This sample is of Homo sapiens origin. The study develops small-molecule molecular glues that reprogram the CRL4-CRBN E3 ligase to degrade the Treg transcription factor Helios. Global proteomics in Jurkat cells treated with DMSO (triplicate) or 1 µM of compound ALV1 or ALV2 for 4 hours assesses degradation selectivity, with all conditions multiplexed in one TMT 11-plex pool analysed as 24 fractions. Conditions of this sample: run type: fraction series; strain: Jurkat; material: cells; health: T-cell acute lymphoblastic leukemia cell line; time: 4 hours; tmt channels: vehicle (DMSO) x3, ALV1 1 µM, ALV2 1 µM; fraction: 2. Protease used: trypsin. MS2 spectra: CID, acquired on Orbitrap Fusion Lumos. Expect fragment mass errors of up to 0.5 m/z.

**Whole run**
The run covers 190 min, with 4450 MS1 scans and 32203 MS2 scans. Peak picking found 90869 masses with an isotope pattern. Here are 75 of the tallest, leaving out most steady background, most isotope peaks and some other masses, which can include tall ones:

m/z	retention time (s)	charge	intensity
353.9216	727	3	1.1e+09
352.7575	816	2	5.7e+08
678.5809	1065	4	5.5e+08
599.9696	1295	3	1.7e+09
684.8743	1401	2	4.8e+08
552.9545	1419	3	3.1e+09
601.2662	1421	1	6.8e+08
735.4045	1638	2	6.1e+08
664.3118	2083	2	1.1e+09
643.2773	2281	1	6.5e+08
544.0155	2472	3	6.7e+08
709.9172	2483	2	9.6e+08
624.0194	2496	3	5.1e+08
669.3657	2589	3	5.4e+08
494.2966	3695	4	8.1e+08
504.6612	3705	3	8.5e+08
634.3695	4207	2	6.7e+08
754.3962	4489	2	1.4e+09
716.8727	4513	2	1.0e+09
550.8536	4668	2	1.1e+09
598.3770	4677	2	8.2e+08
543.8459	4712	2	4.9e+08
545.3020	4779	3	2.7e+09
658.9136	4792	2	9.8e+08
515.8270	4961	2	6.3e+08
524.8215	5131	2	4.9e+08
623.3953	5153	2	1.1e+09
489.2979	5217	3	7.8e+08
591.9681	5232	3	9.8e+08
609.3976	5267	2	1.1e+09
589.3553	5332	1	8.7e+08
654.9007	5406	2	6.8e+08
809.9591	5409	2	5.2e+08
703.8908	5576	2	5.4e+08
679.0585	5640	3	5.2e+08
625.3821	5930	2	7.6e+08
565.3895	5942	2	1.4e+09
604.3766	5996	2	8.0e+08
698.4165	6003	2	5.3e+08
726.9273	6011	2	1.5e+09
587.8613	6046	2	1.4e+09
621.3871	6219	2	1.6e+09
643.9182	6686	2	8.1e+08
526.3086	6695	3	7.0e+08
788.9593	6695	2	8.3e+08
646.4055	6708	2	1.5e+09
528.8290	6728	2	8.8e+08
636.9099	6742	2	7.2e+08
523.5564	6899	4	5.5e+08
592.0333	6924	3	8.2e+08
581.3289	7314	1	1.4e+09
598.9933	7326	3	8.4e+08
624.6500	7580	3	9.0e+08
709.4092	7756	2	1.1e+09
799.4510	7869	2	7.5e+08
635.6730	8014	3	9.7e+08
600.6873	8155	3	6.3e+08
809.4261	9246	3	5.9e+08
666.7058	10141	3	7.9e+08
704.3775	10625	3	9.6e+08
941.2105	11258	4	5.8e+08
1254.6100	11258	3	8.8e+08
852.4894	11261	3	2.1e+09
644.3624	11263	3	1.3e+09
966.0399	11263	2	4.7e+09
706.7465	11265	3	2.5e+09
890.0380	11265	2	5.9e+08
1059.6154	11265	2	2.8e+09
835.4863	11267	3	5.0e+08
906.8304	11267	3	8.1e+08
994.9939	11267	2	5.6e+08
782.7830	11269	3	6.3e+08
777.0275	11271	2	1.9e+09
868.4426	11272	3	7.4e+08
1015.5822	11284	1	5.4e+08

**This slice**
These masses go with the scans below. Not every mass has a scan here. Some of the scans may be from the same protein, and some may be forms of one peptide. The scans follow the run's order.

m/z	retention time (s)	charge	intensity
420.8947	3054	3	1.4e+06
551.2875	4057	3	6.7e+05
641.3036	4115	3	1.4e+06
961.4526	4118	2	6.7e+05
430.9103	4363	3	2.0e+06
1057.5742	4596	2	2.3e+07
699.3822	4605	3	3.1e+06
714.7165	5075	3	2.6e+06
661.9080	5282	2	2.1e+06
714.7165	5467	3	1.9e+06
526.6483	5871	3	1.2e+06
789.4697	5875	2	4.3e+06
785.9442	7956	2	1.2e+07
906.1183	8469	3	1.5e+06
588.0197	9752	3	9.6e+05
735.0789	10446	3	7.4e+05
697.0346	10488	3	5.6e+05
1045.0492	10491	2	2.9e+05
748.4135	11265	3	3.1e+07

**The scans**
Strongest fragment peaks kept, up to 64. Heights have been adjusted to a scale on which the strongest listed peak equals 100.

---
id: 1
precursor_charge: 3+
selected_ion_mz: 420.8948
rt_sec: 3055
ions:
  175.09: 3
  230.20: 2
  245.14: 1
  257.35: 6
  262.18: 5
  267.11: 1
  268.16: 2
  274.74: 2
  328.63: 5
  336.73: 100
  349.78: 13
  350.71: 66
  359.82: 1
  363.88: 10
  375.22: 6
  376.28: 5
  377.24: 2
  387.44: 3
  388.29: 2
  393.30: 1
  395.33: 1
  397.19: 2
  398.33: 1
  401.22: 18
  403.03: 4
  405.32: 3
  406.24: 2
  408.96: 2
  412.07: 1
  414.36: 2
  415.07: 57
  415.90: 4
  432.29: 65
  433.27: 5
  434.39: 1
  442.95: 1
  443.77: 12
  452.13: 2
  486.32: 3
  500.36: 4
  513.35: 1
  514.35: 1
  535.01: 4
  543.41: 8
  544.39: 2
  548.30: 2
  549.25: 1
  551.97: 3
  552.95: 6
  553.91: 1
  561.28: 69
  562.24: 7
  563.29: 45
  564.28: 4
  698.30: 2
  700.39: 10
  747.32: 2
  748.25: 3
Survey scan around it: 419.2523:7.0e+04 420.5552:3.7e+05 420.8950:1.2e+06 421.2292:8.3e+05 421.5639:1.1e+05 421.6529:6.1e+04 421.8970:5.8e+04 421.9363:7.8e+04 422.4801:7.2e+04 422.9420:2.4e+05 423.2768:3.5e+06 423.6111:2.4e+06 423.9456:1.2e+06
Call: (+229.16)-WFHEGLSR 0.99
Matched peaks:
* 175.09 = y1
* 262.18 = y2
* 349.78 = y6++
* 350.71 = b3++
* 375.22 = y3
* 432.29 = y4
* 433.27 = y4 isotope
* 443.77 = b5++
* 500.36 = b6++
* 561.28 = y5
* 562.24 = y5 isotope
* 563.29 = b2
* 564.28 = b2 isotope
* 698.30 = y6
* 700.39 = b3

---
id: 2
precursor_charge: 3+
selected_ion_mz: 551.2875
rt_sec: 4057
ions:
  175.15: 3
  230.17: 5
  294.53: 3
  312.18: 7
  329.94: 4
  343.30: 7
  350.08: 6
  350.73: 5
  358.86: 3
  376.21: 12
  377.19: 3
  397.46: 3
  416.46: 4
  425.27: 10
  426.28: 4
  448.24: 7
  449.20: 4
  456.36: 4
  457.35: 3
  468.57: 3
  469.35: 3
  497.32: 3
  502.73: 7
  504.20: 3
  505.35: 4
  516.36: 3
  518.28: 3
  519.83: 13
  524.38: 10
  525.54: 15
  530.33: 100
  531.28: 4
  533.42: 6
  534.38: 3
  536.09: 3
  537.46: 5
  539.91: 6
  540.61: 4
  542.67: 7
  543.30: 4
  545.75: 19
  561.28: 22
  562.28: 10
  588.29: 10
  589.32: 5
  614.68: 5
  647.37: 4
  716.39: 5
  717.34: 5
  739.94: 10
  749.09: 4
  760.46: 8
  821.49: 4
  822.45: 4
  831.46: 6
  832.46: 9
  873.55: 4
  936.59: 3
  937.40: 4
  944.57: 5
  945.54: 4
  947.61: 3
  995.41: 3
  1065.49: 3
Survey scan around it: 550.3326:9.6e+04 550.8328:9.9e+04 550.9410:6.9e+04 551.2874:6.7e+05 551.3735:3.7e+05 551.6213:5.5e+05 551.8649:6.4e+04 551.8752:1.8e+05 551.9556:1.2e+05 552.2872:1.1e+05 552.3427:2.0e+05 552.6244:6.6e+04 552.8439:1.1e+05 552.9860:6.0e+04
Call: (+229.16)-AM(+15.99)LPYDQYLHR 0.99
Matched peaks:
* 175.15 = y1
* 312.18 = y2
* 425.27 = y3
* 426.28 = y3 isotope
* 448.24 = b2
* 543.30 = b3-H2O
* 561.28 = b3
* 562.28 = b3 isotope
* 588.29 = y4
* 589.32 = y4 isotope
* 716.39 = y5
* 821.49 = b5
* 831.46 = y6
* 936.59 = b6

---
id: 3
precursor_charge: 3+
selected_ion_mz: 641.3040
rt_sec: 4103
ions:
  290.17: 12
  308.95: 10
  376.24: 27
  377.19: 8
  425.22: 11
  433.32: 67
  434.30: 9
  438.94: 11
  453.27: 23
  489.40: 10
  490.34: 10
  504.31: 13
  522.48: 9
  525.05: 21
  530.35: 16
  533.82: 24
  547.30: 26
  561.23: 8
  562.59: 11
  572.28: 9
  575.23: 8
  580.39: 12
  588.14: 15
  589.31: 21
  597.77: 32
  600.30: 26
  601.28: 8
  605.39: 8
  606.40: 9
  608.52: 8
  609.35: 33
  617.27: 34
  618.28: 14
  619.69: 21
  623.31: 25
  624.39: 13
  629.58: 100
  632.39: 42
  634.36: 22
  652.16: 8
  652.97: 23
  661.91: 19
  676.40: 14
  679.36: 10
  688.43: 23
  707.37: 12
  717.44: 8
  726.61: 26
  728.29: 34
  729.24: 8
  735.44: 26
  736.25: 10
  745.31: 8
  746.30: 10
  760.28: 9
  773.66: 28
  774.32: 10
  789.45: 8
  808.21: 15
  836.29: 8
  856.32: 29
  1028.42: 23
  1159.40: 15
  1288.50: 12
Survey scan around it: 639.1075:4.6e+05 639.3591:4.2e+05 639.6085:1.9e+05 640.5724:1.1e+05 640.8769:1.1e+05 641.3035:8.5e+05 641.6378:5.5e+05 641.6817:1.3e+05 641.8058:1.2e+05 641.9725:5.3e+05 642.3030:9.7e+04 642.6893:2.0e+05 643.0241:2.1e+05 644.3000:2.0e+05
Call: FAAYFQQGDMESNGK(+229.16) 0.99
Matched peaks:
* 290.17 = b3
* 376.24 = y1
* 377.19 = y1 isotope
* 425.22 = a4
* 433.32 = y2
* 434.30 = y2 isotope
* 453.27 = b4
* 533.82 = y8++
* 547.30 = y3
* 572.28 = a5
* 580.39 = b10++
* 597.77 = y9++
* 600.30 = b5
* 601.28 = b5 isotope
* 634.36 = y4
* 652.97 = y10-H2O++
* 661.91 = y10++
* 679.36 = b12-H2O++
* 688.43 = b12++
* 728.29 = b6
* 729.24 = b6 isotope
* 735.44 = y11++
* 745.31 = b13++ or y5-H2O
* 856.32 = b7
* 1028.42 = b9
* 1159.40 = b10
* 1288.50 = b11

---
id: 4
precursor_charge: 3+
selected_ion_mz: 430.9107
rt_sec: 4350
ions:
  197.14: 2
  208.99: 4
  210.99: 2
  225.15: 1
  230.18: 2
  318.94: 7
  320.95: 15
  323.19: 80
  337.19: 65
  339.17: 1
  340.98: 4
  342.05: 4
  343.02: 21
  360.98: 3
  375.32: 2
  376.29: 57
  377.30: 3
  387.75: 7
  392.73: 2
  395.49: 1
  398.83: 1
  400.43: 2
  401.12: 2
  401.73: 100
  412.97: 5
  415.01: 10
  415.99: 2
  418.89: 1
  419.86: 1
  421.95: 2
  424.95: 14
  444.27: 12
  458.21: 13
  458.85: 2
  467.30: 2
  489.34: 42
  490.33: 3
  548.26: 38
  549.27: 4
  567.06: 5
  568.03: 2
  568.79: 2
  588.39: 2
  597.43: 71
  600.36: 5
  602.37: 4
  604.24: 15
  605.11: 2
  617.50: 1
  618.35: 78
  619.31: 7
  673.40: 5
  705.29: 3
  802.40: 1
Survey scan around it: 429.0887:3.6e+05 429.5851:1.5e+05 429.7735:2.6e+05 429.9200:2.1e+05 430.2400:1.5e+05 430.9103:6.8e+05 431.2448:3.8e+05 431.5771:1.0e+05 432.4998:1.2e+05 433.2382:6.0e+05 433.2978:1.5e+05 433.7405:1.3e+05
Call: (+42.01)-M(+15.99)SVLSPEIK(+229.16) 0.80; or other 0.20
Matched peaks:
* 337.19 = b6++
* 376.29 = y1 or b3
* 401.73 = b7++ or y5++
* 424.95 = precursor-H2O+++
* 458.21 = b8++ or y6++
* 489.34 = y2 or b4
* 600.36 = y3-H2O
* 618.35 = y3
* 619.31 = y3 isotope
* 673.40 = b6

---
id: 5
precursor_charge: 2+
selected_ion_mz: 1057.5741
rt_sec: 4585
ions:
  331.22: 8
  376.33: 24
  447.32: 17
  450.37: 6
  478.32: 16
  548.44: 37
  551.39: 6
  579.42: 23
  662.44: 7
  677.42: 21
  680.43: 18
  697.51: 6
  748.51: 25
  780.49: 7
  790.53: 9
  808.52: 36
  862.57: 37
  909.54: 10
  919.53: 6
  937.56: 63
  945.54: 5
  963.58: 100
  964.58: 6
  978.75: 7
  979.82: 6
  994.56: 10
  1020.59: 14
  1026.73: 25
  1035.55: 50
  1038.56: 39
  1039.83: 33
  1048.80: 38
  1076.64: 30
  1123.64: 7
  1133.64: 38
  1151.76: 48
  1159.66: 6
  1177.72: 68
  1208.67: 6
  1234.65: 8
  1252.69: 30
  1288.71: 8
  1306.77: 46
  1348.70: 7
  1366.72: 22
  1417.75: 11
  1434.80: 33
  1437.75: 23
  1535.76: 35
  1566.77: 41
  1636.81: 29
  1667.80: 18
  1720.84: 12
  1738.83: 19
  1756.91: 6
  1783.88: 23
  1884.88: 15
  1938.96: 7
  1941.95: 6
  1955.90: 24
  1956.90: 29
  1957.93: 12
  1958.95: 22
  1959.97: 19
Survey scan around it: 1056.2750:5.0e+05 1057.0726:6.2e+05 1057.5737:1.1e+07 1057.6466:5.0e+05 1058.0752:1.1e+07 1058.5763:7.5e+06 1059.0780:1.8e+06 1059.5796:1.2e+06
Call: (+229.16)-TFTTQETITNAETAK(+229.16) 0.99
Matched peaks:
* 331.22 = b1
* 376.33 = y1
* 447.32 = y2
* 450.37 = a2
* 478.32 = b2
* 548.44 = y3
* 551.39 = a3
* 579.42 = b3
* 662.44 = b4-H2O
* 677.42 = y4
* 680.43 = b4
* 748.51 = y5
* 780.49 = a5
* 790.53 = b5-H2O
* 808.52 = b5
* 862.57 = y6
* 909.54 = a6
* 919.53 = b6-H2O
* 937.56 = b6
* 945.54 = y7-H2O
* 963.58 = y7
* 964.58 = y7 isotope
* 1020.59 = b7-H2O
* 1038.56 = b7
* 1048.80 = precursor-H2O++
* 1076.64 = y8
* 1123.64 = a8
* 1133.64 = b8-H2O
* 1151.76 = b8
* 1159.66 = y9-H2O
* 1177.72 = y9
* 1234.65 = b9-H2O
* 1252.69 = b9
* 1288.71 = y10-H2O
* 1306.77 = y10
* 1348.70 = b10-H2O
* 1366.72 = b10
* 1417.75 = y11-NH3
* 1434.80 = y11
* 1437.75 = b11
* 1535.76 = y12
* 1566.77 = b12
* 1636.81 = y13
* 1667.80 = b13
* 1720.84 = b14-H2O
* 1738.83 = b14
* 1783.88 = y14

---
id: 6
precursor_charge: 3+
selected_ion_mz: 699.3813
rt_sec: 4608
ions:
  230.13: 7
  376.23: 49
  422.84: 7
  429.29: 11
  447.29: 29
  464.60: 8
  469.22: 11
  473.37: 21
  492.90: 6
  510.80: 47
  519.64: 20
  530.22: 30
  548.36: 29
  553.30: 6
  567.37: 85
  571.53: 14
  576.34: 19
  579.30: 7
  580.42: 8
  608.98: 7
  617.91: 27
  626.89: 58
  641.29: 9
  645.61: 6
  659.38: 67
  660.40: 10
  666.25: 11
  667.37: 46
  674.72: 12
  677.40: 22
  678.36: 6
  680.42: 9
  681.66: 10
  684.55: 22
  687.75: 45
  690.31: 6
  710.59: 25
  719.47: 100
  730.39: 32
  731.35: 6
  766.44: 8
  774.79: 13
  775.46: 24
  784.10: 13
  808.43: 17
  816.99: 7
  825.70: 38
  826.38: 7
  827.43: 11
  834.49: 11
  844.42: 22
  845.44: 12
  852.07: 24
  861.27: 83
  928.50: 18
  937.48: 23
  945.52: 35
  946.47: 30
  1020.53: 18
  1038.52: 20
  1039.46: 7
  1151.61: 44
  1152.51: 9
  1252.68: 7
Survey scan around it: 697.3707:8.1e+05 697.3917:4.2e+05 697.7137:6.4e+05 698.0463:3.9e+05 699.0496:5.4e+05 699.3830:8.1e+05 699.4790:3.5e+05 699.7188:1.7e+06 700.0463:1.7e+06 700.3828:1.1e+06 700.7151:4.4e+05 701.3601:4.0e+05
Call: unknown

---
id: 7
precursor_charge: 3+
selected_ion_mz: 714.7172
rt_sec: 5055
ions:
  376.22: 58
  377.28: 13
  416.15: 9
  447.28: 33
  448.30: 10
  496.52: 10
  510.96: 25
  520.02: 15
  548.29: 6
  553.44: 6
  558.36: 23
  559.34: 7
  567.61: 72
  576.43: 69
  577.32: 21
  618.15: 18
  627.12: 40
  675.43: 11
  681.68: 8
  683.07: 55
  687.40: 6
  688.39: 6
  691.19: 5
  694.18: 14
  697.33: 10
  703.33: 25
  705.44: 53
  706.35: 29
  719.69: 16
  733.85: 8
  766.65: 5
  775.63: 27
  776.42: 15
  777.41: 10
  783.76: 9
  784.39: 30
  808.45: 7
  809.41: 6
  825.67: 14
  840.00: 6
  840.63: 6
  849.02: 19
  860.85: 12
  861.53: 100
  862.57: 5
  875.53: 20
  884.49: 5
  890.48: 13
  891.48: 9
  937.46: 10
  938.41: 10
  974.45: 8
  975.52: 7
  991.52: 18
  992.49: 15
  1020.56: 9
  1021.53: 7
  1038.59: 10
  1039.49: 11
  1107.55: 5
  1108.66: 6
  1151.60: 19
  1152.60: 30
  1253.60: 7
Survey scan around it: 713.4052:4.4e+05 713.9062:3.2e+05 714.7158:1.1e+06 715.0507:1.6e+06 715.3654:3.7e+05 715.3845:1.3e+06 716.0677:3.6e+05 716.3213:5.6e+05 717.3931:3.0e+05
Relative to scan 5, the neutral mass is about 28.00 Da heavier. Recurring here: scan 5's b5, b6, b7, b8, y1 and y2. Moved by the same mass: scan 5's y4 to 705.44, y5 to 776.42, y6 to 890.48, y7 to 991.52.
Call: (+229.16)-TFTTQETITNAET(+27.99)AK(+229.16) 0.90
Matched peaks:
* 376.22 = y1
* 377.28 = y1 isotope
* 447.28 = y2
* 448.30 = y2 isotope
* 496.52 = y7++
* 510.96 = b7-H2O++
* 520.02 = b7++
* 558.36 = y3-H2O
* 567.61 = b8-H2O++
* 576.43 = y3 or b8++
* 627.12 = b9++
* 687.40 = y4-H2O
* 688.39 = y4-NH3
* 705.44 = y4
* 706.35 = y4 isotope
* 719.69 = b11++
* 776.42 = y5
* 777.41 = y5 isotope
* 784.39 = b12++
* 808.45 = b5
* 890.48 = y6
* 891.48 = y6 isotope
* 937.46 = b6
* 974.45 = y7-NH3
* 991.52 = y7
* 1038.59 = b7
* 1151.60 = b8

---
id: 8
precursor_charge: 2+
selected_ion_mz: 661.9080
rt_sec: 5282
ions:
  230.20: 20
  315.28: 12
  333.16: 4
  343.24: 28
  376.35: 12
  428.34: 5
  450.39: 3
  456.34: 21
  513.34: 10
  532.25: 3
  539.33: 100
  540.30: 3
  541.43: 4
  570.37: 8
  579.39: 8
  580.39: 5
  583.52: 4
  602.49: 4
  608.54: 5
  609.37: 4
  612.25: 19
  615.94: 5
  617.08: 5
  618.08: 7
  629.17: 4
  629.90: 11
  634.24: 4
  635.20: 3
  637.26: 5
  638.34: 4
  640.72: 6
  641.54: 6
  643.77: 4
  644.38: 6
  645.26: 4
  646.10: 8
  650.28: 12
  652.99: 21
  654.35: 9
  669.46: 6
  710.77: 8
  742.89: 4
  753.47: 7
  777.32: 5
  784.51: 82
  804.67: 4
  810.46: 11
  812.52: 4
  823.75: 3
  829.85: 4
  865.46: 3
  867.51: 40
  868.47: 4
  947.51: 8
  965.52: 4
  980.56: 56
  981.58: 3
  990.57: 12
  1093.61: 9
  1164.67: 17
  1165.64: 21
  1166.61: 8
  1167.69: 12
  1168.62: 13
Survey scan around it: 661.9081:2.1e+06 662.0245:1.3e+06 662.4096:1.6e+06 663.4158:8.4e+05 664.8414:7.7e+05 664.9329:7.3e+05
Call: (+229.16)-IIGGVDYK(+229.16) 0.99
Matched peaks:
* 315.28 = a1
* 343.24 = b1
* 376.35 = y1
* 428.34 = a2
* 456.34 = b2
* 513.34 = b3
* 539.33 = y2
* 540.30 = y2 isotope
* 570.37 = b4
* 637.26 = y3-NH3
* 641.54 = a5
* 652.99 = precursor-H2O++
* 654.35 = y3
* 669.46 = b5
* 753.47 = y4
* 784.51 = b6
* 810.46 = y5
* 867.51 = y6
* 868.47 = y6 isotope
* 947.51 = b7
* 980.56 = y7
* 981.58 = y7 isotope

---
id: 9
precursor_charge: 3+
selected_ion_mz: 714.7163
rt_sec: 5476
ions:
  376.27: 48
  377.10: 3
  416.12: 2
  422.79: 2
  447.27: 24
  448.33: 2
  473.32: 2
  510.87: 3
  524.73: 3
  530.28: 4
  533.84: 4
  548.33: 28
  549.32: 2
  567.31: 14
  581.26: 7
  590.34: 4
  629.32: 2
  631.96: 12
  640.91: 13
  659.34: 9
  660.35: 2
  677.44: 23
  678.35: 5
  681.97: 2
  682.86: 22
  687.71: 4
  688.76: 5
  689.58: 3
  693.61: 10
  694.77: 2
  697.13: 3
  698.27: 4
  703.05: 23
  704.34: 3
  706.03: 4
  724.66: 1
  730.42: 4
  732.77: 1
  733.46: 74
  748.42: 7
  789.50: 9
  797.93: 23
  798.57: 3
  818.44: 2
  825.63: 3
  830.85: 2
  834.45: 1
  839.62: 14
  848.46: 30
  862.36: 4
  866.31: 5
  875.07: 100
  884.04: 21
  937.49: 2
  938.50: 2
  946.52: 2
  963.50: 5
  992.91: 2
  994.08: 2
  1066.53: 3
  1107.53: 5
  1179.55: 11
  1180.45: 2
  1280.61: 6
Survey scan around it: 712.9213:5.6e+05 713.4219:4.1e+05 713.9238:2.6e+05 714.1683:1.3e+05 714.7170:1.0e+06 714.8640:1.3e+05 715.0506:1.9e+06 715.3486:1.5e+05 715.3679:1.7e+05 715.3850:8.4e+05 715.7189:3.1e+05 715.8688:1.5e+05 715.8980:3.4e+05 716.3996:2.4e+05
Call: (+229.16)-TFTTQET(+27.99)ITNAETAK(+229.16) 0.35; or (+229.16)-TFT(+27.99)TQETITNAETAK(+229.16) 0.25; or (+229.16)-TFTT(+27.99)QETITNAETAK(+229.16) 0.25; or (+229.16)-T(+27.99)FTTQETITNAETAK(+229.16) 0.05
Matched peaks for the first candidate:
* 376.27 = y1
* 377.10 = y1 isotope
* 447.27 = y2
* 448.33 = y2 isotope
* 473.32 = y7-H2O++
* 524.73 = b7-H2O++
* 533.84 = b7++
* 548.33 = y3
* 549.32 = y3 isotope
* 581.26 = b8-H2O++
* 590.34 = b8++
* 631.96 = b9-H2O++
* 640.91 = b9++
* 677.44 = y4
* 678.35 = y4 isotope
* 730.42 = y5-H2O
* 733.46 = b11++
* 748.42 = y5
* 797.93 = b12++
* 839.62 = b13-H2O++
* 848.46 = b13++
* 862.36 = y6
* 875.07 = b14-H2O++
* 884.04 = b14++
* 937.49 = b6
* 938.50 = b6 isotope
* 963.50 = y7
* 1066.53 = b7
* 1179.55 = b8
* 1180.45 = b8 isotope
* 1280.61 = b9

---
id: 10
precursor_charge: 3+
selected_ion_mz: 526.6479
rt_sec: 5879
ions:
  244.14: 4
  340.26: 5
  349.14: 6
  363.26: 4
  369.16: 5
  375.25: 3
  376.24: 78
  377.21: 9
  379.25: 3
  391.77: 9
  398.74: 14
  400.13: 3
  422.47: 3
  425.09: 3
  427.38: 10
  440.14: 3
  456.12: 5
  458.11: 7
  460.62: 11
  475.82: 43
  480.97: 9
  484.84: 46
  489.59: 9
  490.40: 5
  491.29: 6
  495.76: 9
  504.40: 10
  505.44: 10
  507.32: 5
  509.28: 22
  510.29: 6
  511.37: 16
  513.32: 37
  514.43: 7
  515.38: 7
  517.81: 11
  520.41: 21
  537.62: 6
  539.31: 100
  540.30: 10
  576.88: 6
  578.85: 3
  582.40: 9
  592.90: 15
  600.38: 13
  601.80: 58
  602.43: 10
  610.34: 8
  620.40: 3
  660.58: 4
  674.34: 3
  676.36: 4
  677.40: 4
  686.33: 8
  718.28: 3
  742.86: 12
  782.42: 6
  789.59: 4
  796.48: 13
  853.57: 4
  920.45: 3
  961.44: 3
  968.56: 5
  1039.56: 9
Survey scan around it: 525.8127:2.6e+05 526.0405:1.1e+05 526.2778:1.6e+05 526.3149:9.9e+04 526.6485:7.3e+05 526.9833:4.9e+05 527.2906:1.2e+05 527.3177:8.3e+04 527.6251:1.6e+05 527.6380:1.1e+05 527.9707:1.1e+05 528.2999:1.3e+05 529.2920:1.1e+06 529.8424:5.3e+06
Call: (+229.16)-GIISPVGDAYK(+229.16) 0.99
Matched peaks:
* 340.26 = b5-H2O++
* 363.26 = y4++
* 376.24 = y1
* 377.21 = y1 isotope
* 391.77 = y5++
* 398.74 = b6++
* 427.38 = b7++
* 475.82 = b8-H2O++
* 480.97 = y7-H2O++
* 484.84 = b8++
* 489.59 = y7++
* 511.37 = b9-H2O++
* 513.32 = b3
* 514.43 = b3 isotope
* 520.41 = b9++
* 539.31 = y2
* 540.30 = y2 isotope
* 582.40 = b4-H2O
* 592.90 = b10-H2O++
* 600.38 = b4
* 601.80 = b10++
* 610.34 = y3
* 782.42 = y5
* 796.48 = b6
* 853.57 = b7
* 968.56 = b8
* 1039.56 = b9

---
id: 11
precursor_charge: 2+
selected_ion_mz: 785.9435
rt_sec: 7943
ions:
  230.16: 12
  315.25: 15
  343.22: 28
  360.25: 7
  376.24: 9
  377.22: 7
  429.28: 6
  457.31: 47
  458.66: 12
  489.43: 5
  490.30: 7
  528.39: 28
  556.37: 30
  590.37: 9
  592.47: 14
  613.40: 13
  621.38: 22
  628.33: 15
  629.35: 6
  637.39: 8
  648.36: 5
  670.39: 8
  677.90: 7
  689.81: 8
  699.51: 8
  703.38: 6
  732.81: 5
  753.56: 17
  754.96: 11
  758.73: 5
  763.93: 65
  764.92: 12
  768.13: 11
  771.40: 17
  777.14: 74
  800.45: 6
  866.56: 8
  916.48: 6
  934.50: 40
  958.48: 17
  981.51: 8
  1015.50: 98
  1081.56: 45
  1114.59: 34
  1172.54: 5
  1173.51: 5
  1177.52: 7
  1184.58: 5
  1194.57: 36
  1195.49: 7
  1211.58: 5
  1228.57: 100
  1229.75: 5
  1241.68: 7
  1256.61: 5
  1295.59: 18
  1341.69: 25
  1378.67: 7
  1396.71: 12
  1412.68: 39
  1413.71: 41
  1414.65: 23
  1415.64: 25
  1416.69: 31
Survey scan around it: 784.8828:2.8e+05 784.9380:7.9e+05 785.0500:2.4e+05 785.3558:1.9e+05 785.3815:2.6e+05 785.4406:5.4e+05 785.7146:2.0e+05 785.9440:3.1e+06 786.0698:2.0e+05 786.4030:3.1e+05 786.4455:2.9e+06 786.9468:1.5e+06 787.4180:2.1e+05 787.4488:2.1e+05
Call: (+229.16)-LNVGGTYFLTTR 0.99
Matched peaks:
* 315.25 = a1
* 343.22 = b1
* 360.25 = y3-NH3
* 377.22 = y3
* 429.28 = a2
* 457.31 = b2
* 490.30 = y4
* 528.39 = a3
* 556.37 = b3
* 613.40 = b4
* 637.39 = y5
* 670.39 = b5
* 753.56 = b6-H2O
* 771.40 = b6
* 777.14 = precursor-H2O++
* 800.45 = y6
* 916.48 = b7-H2O
* 934.50 = b7
* 958.48 = y8
* 1015.50 = y9
* 1081.56 = b8
* 1114.59 = y10
* 1177.52 = b9-NH3
* 1194.57 = b9
* 1195.49 = b9 isotope
* 1211.58 = y11-NH3
* 1228.57 = y11
* 1229.75 = y11 isotope
* 1295.59 = b10
* 1378.67 = b11-H2O
* 1396.71 = b11

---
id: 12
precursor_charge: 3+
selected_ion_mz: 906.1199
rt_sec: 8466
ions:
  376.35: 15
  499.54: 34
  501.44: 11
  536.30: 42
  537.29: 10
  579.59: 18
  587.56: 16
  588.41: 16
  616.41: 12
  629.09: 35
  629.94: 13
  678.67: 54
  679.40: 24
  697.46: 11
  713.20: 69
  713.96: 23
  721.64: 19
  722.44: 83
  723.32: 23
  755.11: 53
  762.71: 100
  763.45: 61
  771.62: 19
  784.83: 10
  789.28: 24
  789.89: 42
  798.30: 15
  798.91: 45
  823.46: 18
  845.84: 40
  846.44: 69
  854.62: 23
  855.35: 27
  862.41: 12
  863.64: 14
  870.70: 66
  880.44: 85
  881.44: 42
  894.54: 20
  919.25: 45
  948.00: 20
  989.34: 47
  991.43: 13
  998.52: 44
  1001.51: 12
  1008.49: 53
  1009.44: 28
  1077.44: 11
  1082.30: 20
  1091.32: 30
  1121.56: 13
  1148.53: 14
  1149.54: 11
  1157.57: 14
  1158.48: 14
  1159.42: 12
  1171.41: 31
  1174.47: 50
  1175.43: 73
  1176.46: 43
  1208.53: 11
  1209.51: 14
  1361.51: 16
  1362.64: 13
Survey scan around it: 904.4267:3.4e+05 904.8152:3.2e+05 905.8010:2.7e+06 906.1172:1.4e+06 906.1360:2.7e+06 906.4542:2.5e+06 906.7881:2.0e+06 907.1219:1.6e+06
Call: (+229.16)-ATHVTDFFTGSDSIQGTWC(+57.02)K(+229.16) 0.99
Matched peaks:
* 376.35 = y1
* 501.44 = b7++
* 536.30 = y2
* 537.29 = y2 isotope
* 722.44 = y3
* 723.32 = y3 isotope
* 755.11 = b12++
* 784.83 = y12++
* 798.30 = b13++
* 823.46 = y4
* 855.35 = b14++
* 862.41 = y5-H2O
* 880.44 = y5
* 881.44 = y5 isotope
* 919.25 = b15++
* 989.34 = y15++
* 991.43 = y6-NH3
* 1001.51 = b7
* 1008.49 = y6
* 1009.44 = y6 isotope
* 1091.32 = b18++
* 1121.56 = y7
* 1148.53 = b8
* 1149.54 = b8 isotope
* 1171.41 = b19++
* 1208.53 = y8 or y19++

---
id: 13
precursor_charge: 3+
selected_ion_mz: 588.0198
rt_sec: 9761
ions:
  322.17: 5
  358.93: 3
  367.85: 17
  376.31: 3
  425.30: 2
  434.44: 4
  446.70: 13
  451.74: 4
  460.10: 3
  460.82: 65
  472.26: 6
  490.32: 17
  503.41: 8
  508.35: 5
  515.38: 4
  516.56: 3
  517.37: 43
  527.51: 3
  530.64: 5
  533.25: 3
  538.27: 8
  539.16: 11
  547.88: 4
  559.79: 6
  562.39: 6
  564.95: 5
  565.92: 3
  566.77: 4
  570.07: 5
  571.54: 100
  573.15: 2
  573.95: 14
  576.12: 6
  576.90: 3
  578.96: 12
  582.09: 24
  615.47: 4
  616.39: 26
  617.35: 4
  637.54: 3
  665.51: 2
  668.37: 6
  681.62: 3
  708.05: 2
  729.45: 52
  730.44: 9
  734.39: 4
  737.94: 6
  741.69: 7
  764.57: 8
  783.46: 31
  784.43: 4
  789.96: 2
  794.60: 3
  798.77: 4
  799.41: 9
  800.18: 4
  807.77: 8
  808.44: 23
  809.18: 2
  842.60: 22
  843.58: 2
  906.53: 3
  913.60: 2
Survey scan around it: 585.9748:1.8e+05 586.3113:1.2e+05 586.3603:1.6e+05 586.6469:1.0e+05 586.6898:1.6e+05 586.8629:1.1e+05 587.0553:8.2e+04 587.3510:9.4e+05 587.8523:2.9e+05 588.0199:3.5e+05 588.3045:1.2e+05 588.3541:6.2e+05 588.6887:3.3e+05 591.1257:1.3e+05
Call: (+229.16)-EIPVDHLITNIIR 0.99
Matched peaks:
* 460.82 = b6++
* 472.26 = b2
* 490.32 = y8++
* 515.38 = y4
* 517.37 = b7++
* 547.88 = y9++
* 573.95 = b8++
* 582.09 = precursor-H2O+++
* 616.39 = y5
* 617.35 = y5 isotope
* 668.37 = b4
* 729.45 = y6
* 730.44 = y6 isotope
* 737.94 = b11++
* 783.46 = b5
* 784.43 = b5 isotope
* 842.60 = y7
* 843.58 = y7 isotope

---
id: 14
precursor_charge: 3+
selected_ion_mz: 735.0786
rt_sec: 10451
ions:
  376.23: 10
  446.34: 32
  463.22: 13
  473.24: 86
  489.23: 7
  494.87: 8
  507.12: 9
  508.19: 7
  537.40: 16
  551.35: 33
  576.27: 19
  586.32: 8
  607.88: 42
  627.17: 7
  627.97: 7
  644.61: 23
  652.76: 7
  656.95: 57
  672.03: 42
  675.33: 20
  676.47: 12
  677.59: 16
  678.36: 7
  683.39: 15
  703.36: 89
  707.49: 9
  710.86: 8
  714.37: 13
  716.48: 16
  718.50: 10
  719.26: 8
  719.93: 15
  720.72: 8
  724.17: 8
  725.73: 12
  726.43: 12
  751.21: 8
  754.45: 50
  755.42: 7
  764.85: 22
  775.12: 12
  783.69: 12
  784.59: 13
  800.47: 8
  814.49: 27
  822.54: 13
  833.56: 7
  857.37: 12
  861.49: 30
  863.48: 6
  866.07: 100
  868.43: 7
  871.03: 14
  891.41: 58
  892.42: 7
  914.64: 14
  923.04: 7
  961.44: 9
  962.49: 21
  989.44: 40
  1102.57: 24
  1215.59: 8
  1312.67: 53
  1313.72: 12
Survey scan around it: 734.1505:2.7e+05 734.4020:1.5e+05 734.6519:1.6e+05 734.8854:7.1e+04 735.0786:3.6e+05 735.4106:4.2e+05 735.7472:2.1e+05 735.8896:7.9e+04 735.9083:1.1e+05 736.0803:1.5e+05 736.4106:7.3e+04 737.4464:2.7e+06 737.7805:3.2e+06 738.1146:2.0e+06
Call: (+229.16)-QDPLAHPLLQWVISSNR 0.99
Matched peaks:
* 376.23 = y3
* 446.34 = b6++
* 463.22 = y4
* 473.24 = b2
* 494.87 = b7++
* 551.35 = b8++
* 576.27 = y5
* 607.88 = b9++
* 656.95 = y11++
* 672.03 = b10++
* 675.33 = y6
* 683.39 = b4
* 716.48 = y12-H2O++
* 725.73 = y12++
* 726.43 = a5
* 754.45 = b5
* 755.42 = b5 isotope
* 764.85 = b11++
* 814.49 = b12++
* 861.49 = y7
* 863.48 = a6
* 866.07 = y15++
* 871.03 = b13++
* 891.41 = b6
* 892.42 = b6 isotope
* 914.64 = b14++ or y16-H2O++
* 989.44 = y8
* 1102.57 = y9
* 1215.59 = y10
* 1312.67 = y11
* 1313.72 = y11 isotope

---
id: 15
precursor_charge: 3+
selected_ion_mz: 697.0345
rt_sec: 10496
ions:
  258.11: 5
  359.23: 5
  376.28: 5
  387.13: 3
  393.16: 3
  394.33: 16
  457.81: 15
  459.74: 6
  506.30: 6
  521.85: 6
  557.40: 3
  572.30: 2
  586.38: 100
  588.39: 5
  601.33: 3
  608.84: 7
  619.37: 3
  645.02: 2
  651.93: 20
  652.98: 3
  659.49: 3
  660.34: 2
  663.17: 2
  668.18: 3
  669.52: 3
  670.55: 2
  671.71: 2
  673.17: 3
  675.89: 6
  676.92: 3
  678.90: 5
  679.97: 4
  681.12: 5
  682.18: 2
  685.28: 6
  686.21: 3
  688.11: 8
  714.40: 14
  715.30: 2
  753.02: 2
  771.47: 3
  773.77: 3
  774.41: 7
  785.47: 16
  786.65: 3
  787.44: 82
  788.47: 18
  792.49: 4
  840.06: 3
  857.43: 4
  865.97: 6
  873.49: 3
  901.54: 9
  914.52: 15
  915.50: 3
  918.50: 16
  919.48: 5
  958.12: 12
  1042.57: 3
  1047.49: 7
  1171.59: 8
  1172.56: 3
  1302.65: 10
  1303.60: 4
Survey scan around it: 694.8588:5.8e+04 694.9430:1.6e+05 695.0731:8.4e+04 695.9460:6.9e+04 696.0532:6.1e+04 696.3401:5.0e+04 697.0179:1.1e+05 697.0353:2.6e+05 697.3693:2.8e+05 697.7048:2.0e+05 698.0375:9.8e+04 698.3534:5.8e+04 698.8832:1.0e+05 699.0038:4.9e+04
Call: (+229.16)-EIEIAEQEMPALM(+15.99)ALR 0.99
Matched peaks:
* 394.33 = y7++
* 457.81 = b6++
* 459.74 = y8++
* 506.30 = y4
* 586.38 = b8++
* 588.39 = y10++
* 619.37 = y5
* 651.93 = b9++
* 714.40 = b4
* 715.30 = b4 isotope
* 785.47 = b5
* 786.65 = b5 isotope
* 787.44 = y7
* 788.47 = y7 isotope
* 792.49 = b12++
* 901.54 = b14++
* 914.52 = b6
* 915.50 = b6 isotope
* 918.50 = y8
* 919.48 = y8 isotope
* 958.12 = b15++
* 1042.57 = b7
* 1047.49 = y9
* 1171.59 = b8
* 1172.56 = b8 isotope
* 1302.65 = b9
* 1303.60 = b9 isotope

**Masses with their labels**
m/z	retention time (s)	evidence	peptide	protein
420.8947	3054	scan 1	(+229.16)-WFHEGLSR	GRAP2
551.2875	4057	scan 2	(+229.16)-AM(+15.99)LPYDQYLHR	GPI
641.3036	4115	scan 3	FAAYFQQGDMESNGK(+229.16)	GPI
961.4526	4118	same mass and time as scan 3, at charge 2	FAAYFQQGDMESNGK(+229.16)	GPI
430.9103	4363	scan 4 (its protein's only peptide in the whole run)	(+42.01)-M(+15.99)SVLSPEIK(+229.16) (uncertain)	C8orf89, if the peptide is right (rests on one peptide)
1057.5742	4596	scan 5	(+229.16)-TFTTQETITNAETAK(+229.16)	GPI
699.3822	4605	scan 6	not assigned	-
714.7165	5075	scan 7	(+229.16)-TFTTQETITNAET(+27.99)AK(+229.16)	GPI
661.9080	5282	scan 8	(+229.16)-IIGGVDYK(+229.16)	MED23
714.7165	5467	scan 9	(+229.16)-TFTTQET(+27.99)ITNAETAK(+229.16) (site uncertain)	GPI
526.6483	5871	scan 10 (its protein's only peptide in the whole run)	(+229.16)-GIISPVGDAYK(+229.16)	NMNAT1 (rests on one peptide)
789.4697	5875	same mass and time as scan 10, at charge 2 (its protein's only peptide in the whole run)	(+229.16)-GIISPVGDAYK(+229.16)	NMNAT1 (rests on one peptide)
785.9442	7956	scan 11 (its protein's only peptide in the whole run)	(+229.16)-LNVGGTYFLTTR	KCTD5 (rests on one peptide)
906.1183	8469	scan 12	(+229.16)-ATHVTDFFTGSDSIQGTWC(+57.02)K(+229.16)	MED23
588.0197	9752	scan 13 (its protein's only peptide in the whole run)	(+229.16)-EIPVDHLITNIIR	NLRC3 (rests on one peptide)
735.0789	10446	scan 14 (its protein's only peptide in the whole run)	(+229.16)-QDPLAHPLLQWVISSNR	PARP8 (rests on one peptide)
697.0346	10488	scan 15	(+229.16)-EIEIAEQEMPALM(+15.99)ALR	AHCYL2
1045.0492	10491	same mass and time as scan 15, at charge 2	(+229.16)-EIEIAEQEMPALM(+15.99)ALR	AHCYL2
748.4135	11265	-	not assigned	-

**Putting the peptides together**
- Scans 2, 3, 5, 7 and 9: 3 peptides of Glucose-6-phosphate isomerase (GPI, P06744). These scans cover residues 212-226 and 337-362 of its 558 residues.
- Scans 8 and 12: 2 peptides of Mediator of RNA polymerase II transcription subunit 23 (MED23, Q9ULK4). These scans cover residues 125-132 and 694-713 of its 1368 residues.